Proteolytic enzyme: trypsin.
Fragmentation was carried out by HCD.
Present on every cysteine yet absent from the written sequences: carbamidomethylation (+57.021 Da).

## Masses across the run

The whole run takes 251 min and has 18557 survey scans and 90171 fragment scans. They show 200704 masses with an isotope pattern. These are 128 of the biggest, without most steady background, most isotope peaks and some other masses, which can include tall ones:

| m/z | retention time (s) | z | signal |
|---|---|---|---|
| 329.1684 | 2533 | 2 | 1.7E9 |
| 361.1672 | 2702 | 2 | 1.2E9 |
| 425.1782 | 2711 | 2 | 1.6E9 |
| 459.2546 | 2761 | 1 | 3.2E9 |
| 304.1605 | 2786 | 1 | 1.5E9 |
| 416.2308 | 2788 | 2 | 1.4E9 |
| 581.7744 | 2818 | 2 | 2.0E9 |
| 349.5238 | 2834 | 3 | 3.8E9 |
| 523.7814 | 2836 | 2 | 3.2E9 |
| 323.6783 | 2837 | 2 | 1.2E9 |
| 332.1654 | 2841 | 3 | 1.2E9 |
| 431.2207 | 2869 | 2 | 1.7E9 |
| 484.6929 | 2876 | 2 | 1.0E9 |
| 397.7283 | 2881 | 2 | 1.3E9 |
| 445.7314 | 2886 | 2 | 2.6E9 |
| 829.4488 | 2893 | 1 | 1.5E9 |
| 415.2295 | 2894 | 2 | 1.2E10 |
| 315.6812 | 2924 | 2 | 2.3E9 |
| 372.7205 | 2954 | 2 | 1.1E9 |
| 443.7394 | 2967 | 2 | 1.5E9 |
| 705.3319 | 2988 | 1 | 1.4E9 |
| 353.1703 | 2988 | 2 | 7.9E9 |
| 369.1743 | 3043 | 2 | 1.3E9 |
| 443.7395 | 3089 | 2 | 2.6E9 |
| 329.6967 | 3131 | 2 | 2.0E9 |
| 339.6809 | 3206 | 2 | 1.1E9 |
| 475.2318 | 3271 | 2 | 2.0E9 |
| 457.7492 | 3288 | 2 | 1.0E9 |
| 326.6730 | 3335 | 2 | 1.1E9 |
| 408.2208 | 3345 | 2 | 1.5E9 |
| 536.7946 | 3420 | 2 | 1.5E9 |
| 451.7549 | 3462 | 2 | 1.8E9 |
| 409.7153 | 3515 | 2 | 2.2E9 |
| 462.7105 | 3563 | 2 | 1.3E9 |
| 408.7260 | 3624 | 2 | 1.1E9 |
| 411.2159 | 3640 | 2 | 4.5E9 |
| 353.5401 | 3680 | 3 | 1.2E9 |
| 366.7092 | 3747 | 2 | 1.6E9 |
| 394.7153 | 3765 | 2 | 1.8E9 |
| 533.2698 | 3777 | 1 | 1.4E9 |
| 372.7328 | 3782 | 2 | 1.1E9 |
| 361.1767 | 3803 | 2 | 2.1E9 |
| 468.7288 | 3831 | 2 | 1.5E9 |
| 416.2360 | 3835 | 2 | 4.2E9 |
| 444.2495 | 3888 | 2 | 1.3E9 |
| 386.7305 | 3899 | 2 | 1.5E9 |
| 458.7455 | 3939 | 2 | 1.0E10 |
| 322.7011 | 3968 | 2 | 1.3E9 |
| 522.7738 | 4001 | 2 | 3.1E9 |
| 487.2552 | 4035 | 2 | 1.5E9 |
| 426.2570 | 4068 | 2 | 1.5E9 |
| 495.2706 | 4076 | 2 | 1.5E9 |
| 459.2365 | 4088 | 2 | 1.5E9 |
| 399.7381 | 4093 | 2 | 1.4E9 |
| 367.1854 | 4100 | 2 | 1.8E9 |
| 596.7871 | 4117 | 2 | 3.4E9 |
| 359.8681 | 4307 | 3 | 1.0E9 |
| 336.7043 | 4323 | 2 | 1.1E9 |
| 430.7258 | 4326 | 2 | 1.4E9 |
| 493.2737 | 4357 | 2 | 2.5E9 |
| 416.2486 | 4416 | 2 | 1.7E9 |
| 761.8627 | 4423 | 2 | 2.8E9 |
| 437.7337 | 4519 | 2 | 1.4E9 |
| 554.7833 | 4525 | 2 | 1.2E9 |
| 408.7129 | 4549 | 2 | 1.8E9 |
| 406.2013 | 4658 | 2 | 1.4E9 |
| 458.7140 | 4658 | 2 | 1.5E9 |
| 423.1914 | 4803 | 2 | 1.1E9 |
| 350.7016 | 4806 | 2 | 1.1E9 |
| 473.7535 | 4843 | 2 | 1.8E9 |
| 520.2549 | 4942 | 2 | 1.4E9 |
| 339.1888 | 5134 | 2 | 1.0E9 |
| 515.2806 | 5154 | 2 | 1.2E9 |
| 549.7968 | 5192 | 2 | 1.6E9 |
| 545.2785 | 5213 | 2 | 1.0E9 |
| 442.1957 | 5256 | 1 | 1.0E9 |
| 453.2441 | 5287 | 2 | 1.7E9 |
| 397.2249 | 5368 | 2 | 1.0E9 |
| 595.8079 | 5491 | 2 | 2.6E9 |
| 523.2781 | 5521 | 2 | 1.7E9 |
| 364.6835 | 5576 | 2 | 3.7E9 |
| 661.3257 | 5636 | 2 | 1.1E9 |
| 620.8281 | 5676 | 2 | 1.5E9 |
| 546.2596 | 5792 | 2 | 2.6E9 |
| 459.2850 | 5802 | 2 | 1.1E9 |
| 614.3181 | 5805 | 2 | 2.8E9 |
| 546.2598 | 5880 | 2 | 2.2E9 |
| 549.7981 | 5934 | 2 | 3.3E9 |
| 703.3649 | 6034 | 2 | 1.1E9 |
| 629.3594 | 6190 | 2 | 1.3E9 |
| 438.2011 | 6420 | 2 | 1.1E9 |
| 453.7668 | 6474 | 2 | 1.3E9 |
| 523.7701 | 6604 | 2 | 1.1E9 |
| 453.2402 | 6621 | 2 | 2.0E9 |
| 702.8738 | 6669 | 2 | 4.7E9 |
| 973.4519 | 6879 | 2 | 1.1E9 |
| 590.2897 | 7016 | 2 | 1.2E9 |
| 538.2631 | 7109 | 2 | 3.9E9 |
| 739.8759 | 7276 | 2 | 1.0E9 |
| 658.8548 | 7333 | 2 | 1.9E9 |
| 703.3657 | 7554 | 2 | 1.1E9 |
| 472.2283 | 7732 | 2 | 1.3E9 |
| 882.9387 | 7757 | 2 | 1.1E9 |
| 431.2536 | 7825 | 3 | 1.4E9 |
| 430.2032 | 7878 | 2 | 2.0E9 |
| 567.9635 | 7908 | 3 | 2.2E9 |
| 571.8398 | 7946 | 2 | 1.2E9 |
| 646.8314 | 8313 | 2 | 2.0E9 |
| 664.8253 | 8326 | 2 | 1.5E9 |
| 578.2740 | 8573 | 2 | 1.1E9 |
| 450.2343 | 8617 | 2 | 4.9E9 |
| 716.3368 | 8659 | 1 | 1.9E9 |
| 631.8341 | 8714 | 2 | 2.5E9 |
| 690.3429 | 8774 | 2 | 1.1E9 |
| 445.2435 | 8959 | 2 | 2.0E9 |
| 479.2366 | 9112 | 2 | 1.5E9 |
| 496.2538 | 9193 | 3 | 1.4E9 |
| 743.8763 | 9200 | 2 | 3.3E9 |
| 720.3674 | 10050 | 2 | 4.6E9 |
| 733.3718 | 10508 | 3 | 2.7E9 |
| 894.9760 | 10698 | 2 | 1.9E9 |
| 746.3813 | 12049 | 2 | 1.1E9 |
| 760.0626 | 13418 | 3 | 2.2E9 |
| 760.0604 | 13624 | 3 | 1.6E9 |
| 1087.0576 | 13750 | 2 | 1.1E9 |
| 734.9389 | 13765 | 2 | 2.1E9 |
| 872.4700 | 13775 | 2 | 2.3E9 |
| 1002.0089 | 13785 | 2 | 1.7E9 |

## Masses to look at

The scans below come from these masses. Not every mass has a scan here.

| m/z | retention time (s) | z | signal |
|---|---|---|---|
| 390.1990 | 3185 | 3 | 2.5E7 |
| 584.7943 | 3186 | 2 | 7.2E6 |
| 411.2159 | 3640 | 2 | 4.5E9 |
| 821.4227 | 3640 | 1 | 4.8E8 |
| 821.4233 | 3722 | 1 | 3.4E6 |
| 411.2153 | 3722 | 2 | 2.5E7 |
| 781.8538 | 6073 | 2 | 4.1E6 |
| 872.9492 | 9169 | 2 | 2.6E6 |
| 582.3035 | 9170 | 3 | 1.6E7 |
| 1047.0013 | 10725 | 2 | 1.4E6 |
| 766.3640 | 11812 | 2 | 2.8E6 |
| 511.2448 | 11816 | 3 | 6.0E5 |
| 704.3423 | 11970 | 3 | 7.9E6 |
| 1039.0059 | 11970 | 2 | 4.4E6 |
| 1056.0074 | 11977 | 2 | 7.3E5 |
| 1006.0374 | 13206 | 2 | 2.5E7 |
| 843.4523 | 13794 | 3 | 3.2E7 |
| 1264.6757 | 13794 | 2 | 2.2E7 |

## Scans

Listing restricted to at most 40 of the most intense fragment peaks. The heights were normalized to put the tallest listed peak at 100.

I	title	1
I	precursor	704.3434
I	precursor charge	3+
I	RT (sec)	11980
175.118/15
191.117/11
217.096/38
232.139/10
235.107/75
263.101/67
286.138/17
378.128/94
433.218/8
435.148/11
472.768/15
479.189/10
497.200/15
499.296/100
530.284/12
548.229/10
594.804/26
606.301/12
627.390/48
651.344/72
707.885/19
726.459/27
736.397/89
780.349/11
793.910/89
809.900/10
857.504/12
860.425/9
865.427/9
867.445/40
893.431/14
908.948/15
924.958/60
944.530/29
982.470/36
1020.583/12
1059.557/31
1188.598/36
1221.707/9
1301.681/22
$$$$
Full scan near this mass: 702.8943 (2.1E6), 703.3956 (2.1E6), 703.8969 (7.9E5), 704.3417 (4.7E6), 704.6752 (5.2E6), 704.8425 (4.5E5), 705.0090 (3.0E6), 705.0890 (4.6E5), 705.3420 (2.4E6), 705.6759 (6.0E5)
Peptide matches:
* FDDFDGLLDDSMIKPVQR (confidence 99%)
Peak labels: 175.12 [y1], 235.11 [a2], 263.10 [b2], 286.14 [int DGL], 378.13 [b3], 435.15 [int DFDG], 499.30 [y4], 594.80 [y10^2], 627.39 [y5], 651.34 [y11^2], 707.89 [y12^2], 736.40 [y13^2], 793.91 [y14^2], 867.45 [y15^2], 924.96 [y16^2], 982.47 [y17^2], 1188.60 [y10], 1301.68 [y11]

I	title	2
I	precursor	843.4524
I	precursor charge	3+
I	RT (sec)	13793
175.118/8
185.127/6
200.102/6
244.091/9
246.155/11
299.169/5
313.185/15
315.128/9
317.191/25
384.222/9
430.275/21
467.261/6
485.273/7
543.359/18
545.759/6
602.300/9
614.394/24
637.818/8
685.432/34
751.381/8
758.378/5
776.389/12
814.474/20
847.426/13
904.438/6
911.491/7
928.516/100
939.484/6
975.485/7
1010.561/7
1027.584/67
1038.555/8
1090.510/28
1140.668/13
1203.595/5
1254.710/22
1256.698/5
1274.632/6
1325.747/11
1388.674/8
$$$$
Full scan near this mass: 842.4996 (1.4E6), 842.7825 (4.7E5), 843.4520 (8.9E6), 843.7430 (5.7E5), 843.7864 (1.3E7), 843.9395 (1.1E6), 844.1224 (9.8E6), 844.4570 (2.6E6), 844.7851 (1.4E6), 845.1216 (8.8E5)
Peptide matches:
* IAQATSGFAGADLANLVNEAALLAAR (confidence 99%)
Peak labels: 175.12 [y1], 185.13 [b2], 200.10 [int AQ], 244.09 [int NE], 246.16 [y2], 299.17 [int LAN], 313.19 [b3], 315.13 [int NEA], 317.19 [y3], 384.22 [b4], 430.28 [y4], 467.26 [b5-H2O], 485.27 [b5], 543.36 [y5], 614.39 [y6], 685.43 [y7], 758.38 [b8-H2O], 776.39 [b8], 814.47 [y8], 847.43 [b9], 911.49 [y9-NH3], 928.52 [y9], 975.49 [b11], 1010.56 [y10-NH3], 1027.58 [y10], 1090.51 [b12], 1140.67 [y11], 1203.60 [b13], 1254.71 [y12], 1274.63 [b14], 1325.75 [y13], 1388.67 [b15]

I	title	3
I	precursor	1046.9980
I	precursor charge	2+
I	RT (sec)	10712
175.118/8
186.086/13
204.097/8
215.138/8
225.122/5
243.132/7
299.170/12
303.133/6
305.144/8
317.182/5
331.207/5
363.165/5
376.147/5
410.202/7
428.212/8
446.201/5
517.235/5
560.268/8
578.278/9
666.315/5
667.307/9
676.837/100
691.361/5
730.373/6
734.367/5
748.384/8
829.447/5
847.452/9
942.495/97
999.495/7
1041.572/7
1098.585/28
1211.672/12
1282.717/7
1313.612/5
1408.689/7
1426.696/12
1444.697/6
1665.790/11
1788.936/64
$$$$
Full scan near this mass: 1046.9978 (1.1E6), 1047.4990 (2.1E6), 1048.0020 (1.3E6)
Peptide matches:
* ELGQPIIM(ox)HDYITGGFTAN (confidence 90%)
Peak labels: 186.09 [y2-H2O], 204.10 [y2], 215.14 [a2], 225.12 [b2-H2O], 243.13 [b2], 305.14 [y3], 410.20 [b4-H2O], 428.21 [b4], 667.31 [y7], 1313.61 [b11], 1408.69 [b12-H2O], 1426.70 [b12], 1665.79 [y15]

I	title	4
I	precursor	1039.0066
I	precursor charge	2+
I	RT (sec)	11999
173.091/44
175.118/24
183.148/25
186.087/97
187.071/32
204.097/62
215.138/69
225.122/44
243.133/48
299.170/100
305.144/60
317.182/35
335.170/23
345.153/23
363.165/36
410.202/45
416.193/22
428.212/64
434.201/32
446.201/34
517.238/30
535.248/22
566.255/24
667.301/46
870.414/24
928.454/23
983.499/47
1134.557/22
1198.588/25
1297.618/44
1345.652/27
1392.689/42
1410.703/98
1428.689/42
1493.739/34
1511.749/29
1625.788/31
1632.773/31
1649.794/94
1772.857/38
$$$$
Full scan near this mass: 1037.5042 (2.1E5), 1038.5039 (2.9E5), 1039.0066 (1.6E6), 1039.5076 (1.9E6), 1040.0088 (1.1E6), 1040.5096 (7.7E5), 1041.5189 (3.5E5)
Compared with scan 3, this peptide measures about 15.98 Da lighter. The peaks in common include that scan's b2, b4, y2, y3 and y7. Shifted by that mass: scan 3's b11 to 1297.62, b12 to 1410.70, y15 to 1649.79.
Peptide matches:
* ELGQPIIMHDYITGGFTAN (confidence 99%)
Peak labels: 173.09 [int TA], 186.09 [y2-H2O], 187.07 [y2-NH3], 204.10 [y2], 215.14 [a2], 225.12 [b2-H2O], 243.13 [b2], 299.17 [int LGQ], 305.14 [y3], 363.17 [int TGGF], 410.20 [b4-H2O], 428.21 [b4], 434.20 [y4-H2O], 566.26 [y6], 667.30 [y7], 928.45 [b17-H2O^2], 1134.56 [b10], 1297.62 [b11], 1392.69 [b12-H2O], 1410.70 [b12], 1493.74 [b13-H2O], 1511.75 [b13], 1625.79 [b15], 1632.77 [y15-NH3], 1649.79 [y15], 1772.86 [b16]

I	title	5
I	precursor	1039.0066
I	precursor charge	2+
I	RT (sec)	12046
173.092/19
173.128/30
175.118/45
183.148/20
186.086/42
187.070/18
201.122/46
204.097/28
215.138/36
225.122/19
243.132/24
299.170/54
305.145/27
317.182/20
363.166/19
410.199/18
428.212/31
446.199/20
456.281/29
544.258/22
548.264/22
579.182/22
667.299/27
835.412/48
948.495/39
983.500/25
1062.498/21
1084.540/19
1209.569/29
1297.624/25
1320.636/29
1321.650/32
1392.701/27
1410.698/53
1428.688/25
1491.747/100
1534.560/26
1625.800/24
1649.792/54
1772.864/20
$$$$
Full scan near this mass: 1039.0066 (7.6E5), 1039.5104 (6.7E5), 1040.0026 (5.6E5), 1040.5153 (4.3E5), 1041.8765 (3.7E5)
The same precursor as scan 4. The peaks in common include scan 4's b11, b12, b15, b16, y2, y3, y7 and y15.
Peptide matches:
* ELGQPIIMHDYITGGFTAN (confidence 90%)
Peak labels: 186.09 [y2-H2O], 187.07 [y2-NH3], 204.10 [y2], 215.14 [a2], 225.12 [b2-H2O], 243.13 [b2], 299.17 [int LGQ], 305.15 [y3], 363.17 [int TGGF], 410.20 [b4-H2O], 428.21 [b4], 667.30 [y7], 1297.62 [b11], 1392.70 [b12-H2O], 1410.70 [b12], 1625.80 [b15], 1649.79 [y15], 1772.86 [b16]

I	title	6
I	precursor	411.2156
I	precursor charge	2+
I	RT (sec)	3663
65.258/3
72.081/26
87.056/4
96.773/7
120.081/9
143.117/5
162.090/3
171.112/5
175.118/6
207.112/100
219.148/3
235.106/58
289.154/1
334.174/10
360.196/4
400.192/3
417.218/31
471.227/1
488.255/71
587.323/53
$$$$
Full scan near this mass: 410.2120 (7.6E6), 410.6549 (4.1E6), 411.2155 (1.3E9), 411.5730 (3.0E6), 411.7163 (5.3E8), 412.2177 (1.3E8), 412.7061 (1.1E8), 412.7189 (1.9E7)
Peptide matches:
* SFVAGGQR (confidence 99%)
Peak labels: 72.08 [V immonium], 120.08 [F immonium], 143.12 [int VA-CO], 171.11 [int VA], 175.12 [y1], 207.11 [a2], 235.11 [b2], 334.17 [b3], 360.20 [y3], 400.19 [y4-NH3], 417.22 [y4], 471.23 [y5-NH3], 488.26 [y5], 587.32 [y6]

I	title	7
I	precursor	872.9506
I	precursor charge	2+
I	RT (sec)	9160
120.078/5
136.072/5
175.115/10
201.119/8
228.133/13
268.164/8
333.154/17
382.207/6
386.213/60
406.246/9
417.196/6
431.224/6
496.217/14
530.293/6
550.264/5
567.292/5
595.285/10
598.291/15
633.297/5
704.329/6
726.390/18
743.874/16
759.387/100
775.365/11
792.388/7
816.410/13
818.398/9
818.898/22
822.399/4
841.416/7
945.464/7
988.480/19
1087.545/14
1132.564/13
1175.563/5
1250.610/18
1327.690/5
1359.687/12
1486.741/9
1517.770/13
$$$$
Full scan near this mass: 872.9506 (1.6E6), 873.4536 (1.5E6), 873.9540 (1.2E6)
Peptide matches:
* INPGLYVFDKPDPNR (confidence 99%)
Peak labels: 228.13 [b2], 268.16 [int PGL], 382.21 [b4], 386.21 [y3], 431.22 [int PGLY], 530.29 [int PGLYV], 598.29 [y5], 726.39 [y6], 759.39 [y13^2], 816.41 [y14^2], 841.42 [y7], 988.48 [y8], 1087.55 [y9], 1250.61 [y10], 1359.69 [b12], 1517.77 [y13]

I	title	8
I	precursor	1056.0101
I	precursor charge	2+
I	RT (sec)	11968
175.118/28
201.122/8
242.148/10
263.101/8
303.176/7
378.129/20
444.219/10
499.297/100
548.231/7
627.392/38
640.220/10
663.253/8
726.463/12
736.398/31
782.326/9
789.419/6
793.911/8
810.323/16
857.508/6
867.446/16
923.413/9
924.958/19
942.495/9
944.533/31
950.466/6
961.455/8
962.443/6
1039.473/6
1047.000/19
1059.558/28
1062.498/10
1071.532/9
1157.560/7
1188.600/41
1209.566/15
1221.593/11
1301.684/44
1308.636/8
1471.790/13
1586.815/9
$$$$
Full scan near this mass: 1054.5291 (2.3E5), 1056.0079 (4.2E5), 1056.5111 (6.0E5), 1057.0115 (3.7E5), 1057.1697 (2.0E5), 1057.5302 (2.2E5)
Same neutral mass as scan 1, in a different charge state and at about the same time. The peaks in common include scan 1's y4, y5, y10, y11, y13^2, y14^2, y15^2 and y16^2.
Peptide matches:
* FDDFDGLLDDSMIKPVQR (confidence 99%)
Peak labels: 175.12 [y1], 263.10 [b2], 303.18 [y2], 378.13 [b3], 499.30 [y4], 627.39 [y5], 640.22 [b5], 736.40 [y13^2], 793.91 [y14^2], 810.32 [b7], 867.45 [y15^2], 923.41 [b8], 924.96 [y16^2], 1047.00 [precursor-H2O^2], 1188.60 [y10], 1301.68 [y11], 1471.79 [y13], 1586.82 [y14]

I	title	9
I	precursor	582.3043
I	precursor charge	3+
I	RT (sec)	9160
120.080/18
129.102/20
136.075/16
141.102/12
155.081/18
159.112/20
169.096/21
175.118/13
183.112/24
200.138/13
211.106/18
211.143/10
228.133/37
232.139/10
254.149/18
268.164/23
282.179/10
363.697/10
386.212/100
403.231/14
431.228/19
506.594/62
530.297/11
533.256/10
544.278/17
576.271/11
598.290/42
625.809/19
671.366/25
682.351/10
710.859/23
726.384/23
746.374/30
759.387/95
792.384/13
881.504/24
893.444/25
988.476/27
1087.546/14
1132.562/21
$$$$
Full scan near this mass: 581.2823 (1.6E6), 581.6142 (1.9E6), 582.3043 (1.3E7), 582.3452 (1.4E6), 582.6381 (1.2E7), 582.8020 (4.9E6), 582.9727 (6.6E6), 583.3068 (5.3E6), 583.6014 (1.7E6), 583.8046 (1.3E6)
Same neutral mass as scan 7, at another charge and at about the same time. Shared peaks include that scan's b2, y3, y5, y6, y8, y9 and y13^2.
Peptide matches:
* INPGLYVFDKPDPNR (confidence 99%)
Peak labels: 120.08 [F immonium], 136.08 [Y immonium], 155.08 [int PG], 175.12 [y1], 200.14 [a2], 211.11 [b2-NH3], 228.13 [b2], 268.16 [int PGL], 363.70 [y6^2], 386.21 [y3], 431.23 [int PGLY], 506.59 [y13^3], 530.30 [int PGLYV], 544.28 [y9^2], 598.29 [y5], 625.81 [y10^2], 682.35 [y11^2], 710.86 [y12^2], 726.38 [y6], 759.39 [y13^2], 988.48 [y8], 1087.55 [y9]

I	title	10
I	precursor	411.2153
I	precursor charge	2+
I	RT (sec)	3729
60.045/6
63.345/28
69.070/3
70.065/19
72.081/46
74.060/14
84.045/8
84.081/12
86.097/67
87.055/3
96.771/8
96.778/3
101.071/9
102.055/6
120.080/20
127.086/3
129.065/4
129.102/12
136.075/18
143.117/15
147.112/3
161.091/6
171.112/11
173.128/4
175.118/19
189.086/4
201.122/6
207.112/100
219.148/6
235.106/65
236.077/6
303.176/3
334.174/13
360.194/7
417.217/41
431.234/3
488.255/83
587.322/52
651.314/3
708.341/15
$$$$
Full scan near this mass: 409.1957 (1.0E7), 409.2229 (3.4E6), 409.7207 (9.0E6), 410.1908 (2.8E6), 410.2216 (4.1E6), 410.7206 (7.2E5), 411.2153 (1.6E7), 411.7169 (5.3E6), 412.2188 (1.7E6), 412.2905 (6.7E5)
Same precursor as scan 6. Shared peaks include scan 6's b2, b3, y1, y3, y4, y5 and y6.
Peptide matches:
* SFVAGGQR (confidence 99%)
Peak labels: 60.05 [a1], 72.08 [V immonium], 84.05 [Q-NH3 immonium], 101.07 [Q immonium], 120.08 [F immonium], 129.07 [int AG], 143.12 [int VA-CO], 171.11 [int VA], 175.12 [y1], 207.11 [a2], 235.11 [b2], 303.18 [y2], 334.17 [b3], 360.19 [y3], 417.22 [y4], 488.26 [y5], 587.32 [y6]

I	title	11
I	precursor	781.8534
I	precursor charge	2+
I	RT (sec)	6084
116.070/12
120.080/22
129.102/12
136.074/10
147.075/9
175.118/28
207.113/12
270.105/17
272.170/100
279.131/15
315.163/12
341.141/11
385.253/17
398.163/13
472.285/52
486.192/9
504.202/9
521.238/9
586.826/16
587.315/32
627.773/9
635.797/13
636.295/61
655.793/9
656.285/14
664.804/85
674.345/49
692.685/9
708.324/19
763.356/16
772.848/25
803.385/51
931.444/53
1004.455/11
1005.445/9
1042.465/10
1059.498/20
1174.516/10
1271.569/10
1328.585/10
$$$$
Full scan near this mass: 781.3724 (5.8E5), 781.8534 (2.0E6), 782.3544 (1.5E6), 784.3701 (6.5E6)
Peptide matches:
* FSGPDQQESDSIPR (confidence 99%)
Peak labels: 120.08 [F immonium], 175.12 [y1], 207.11 [a2], 270.11 [int GPD], 272.17 [y2], 341.14 [int PDQ], 385.25 [y3], 398.16 [int GPDQ], 472.29 [y4], 486.19 [b5-H2O], 504.20 [b5], 587.32 [y5], 627.77 [y11-NH3^2], 636.30 [y11^2], 655.79 [y12-H2O^2], 656.29 [y12-NH3^2], 664.80 [y12^2], 674.35 [y6], 708.32 [y13^2], 772.85 [precursor-H2O^2], 803.39 [y7], 931.44 [y8], 1042.47 [y9-NH3], 1059.50 [y9], 1174.52 [y10], 1271.57 [y11], 1328.59 [y12]

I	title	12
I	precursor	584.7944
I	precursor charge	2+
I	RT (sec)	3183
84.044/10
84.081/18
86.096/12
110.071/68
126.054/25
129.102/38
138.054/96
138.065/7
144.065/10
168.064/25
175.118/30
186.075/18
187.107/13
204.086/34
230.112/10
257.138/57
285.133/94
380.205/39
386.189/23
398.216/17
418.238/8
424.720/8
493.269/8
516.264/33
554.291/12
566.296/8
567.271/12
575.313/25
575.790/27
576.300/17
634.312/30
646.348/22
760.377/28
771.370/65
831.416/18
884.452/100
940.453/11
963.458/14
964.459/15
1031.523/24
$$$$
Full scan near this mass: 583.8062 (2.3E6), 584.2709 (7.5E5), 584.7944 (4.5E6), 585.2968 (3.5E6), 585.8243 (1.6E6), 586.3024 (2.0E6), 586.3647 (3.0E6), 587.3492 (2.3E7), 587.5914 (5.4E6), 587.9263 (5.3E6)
Peptide matches:
* HFLHSEATAR (confidence 99%)
Peak labels: 84.04 [E-H2O immonium], 86.10 [L/I immonium], 110.07 [H immonium], 175.12 [y1], 257.14 [a2], 285.13 [b2], 380.21 [b3-H2O], 386.19 [y7^2], 398.22 [b3], 418.24 [y4], 516.26 [y9^2], 575.79 [precursor-H2O^2], 634.31 [y6], 771.37 [y7], 884.45 [y8], 1031.52 [y9]

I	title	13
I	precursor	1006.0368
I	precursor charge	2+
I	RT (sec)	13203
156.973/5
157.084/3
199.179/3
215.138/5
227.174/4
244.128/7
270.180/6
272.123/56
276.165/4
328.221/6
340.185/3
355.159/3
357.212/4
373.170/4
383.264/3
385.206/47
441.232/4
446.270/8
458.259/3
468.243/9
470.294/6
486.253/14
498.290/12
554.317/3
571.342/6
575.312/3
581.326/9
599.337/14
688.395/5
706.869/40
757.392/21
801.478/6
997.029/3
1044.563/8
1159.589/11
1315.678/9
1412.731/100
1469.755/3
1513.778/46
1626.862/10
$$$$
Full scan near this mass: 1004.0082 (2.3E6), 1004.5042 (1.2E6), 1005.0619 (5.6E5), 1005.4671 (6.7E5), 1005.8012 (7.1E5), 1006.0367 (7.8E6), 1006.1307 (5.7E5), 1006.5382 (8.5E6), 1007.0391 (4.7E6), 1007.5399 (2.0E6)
Peptide matches:
* DGVLITPGVDQDILEGITR (confidence 99%)
Peak labels: 199.18 [int LI-CO], 215.14 [int IT], 227.17 [int LI], 244.13 [a3], 270.18 [int GVL], 272.12 [b3], 276.17 [y2], 328.22 [int LIT], 357.21 [a4], 383.26 [int GVLI], 385.21 [b4], 446.27 [y4], 470.29 [a5], 498.29 [b5], 571.34 [a6], 575.31 [y5], 581.33 [b6-H2O], 599.34 [b6], 688.40 [y6], 706.87 [y13^2], 757.39 [y14^2], 801.48 [y7], 997.03 [precursor-H2O^2], 1044.56 [y9], 1159.59 [y10], 1315.68 [y12], 1412.73 [y13], 1513.78 [y14], 1626.86 [y15]

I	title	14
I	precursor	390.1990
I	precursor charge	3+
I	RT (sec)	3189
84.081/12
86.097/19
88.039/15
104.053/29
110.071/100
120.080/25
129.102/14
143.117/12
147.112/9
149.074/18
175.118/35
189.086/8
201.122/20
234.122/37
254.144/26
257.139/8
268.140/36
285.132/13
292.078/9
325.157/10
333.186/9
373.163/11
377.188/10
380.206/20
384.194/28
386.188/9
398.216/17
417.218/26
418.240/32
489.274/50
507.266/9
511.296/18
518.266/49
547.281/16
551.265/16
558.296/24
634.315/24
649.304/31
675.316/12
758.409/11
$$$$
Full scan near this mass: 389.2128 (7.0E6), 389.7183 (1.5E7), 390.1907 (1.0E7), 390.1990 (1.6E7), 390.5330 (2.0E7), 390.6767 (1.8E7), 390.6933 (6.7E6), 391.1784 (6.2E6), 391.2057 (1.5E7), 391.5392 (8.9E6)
The same neutral mass as scan 12, at another charge and at about the same time. Shared peaks include scan 12's b2, b3, y1, y4, y6 and y7^2.
Peptide matches:
* HFLHSEATAR (confidence 99%)
Peak labels: 86.10 [L/I immonium], 110.07 [H immonium], 120.08 [F immonium], 175.12 [y1], 257.14 [a2], 268.14 [b4^2], 285.13 [b2], 377.19 [y7-H2O^2], 380.21 [b3-H2O], 384.19 [precursor-H2O^3], 386.19 [y7^2], 398.22 [b3], 418.24 [y4], 547.28 [y5], 634.32 [y6]

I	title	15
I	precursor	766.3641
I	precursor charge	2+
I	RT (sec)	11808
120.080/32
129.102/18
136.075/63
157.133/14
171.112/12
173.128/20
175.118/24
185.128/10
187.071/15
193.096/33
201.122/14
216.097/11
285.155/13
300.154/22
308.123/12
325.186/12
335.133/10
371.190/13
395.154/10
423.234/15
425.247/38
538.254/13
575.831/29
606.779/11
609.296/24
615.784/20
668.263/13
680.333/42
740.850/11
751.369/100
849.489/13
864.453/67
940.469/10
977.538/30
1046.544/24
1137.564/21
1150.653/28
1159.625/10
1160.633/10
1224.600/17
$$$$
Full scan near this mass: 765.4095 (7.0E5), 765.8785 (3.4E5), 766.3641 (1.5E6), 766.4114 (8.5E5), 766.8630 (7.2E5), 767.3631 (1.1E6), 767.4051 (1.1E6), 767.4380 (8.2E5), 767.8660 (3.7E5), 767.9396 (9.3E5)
Peptide matches:
* SGYSCLIAAADTFR (confidence 99%)
Peak labels: 120.08 [F immonium], 136.08 [Y immonium], 157.13 [int IA-CO], 175.12 [y1], 185.13 [int IA], 187.07 [int AD], 308.12 [b3], 395.15 [b4], 423.23 [y3], 538.25 [y4], 609.30 [y5], 668.26 [b6], 680.33 [y6], 751.37 [y7], 864.45 [y8], 977.54 [y9], 1137.56 [y10], 1224.60 [y11]

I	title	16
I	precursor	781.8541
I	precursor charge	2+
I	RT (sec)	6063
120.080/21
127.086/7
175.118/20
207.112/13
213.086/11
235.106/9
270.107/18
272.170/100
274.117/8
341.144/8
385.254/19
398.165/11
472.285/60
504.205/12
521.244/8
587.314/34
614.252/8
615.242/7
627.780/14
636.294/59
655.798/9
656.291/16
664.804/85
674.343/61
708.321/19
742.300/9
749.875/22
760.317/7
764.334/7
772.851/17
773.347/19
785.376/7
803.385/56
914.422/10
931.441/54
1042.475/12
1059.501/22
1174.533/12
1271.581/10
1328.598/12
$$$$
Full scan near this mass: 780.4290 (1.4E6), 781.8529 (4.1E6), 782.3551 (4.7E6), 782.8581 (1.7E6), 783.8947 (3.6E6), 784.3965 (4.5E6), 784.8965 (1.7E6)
Same precursor as scan 11 and at about the same time. The peaks in common include that scan's y8, y9, y10, y11, y11^2, y12, y12^2 and y13^2.
Peptide matches:
* FSGPDQQESDSIPR (confidence 99%)
Peak labels: 120.08 [F immonium], 175.12 [y1], 207.11 [a2], 213.09 [int PD], 235.11 [b2], 270.11 [int GPD], 272.17 [y2], 274.12 [b3-H2O], 341.14 [int PDQ], 385.25 [y3], 398.17 [int GPDQ], 472.29 [y4], 504.21 [b5], 521.24 [y9-H2O^2], 587.31 [y5], 614.25 [b6-H2O], 615.24 [b6-NH3], 627.78 [y11-NH3^2], 636.29 [y11^2], 655.80 [y12-H2O^2], 656.29 [y12-NH3^2], 664.80 [y12^2], 674.34 [y6], 708.32 [y13^2], 760.32 [b7], 772.85 [precursor-H2O^2], 773.35 [precursor-NH3^2], 785.38 [y7-H2O], 803.39 [y7], 914.42 [y8-NH3], 931.44 [y8], 1042.48 [y9-NH3], 1059.50 [y9], 1174.53 [y10], 1271.58 [y11], 1328.60 [y12]

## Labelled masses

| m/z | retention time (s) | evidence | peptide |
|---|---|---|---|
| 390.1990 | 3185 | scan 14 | HFLHSEATAR |
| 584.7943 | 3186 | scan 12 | HFLHSEATAR |
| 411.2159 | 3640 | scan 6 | SFVAGGQR |
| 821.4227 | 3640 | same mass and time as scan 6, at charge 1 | SFVAGGQR |
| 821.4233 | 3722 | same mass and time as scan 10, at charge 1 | SFVAGGQR |
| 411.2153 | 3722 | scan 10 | SFVAGGQR |
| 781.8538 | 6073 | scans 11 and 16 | FSGPDQQESDSIPR |
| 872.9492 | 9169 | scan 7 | INPGLYVFDKPDPNR |
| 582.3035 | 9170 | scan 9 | INPGLYVFDKPDPNR |
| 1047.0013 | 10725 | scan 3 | ELGQPIIM(ox)HDYITGGFTAN |
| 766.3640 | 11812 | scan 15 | SGYSCLIAAADTFR |
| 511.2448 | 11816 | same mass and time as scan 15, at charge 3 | SGYSCLIAAADTFR |
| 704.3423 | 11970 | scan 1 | FDDFDGLLDDSMIKPVQR |
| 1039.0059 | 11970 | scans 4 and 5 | ELGQPIIMHDYITGGFTAN |
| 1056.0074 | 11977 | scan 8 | FDDFDGLLDDSMIKPVQR |
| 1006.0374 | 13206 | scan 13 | DGVLITPGVDQDILEGITR |
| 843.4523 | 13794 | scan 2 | IAQATSGFAGADLANLVNEAALLAAR |
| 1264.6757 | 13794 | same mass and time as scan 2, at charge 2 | IAQATSGFAGADLANLVNEAALLAAR |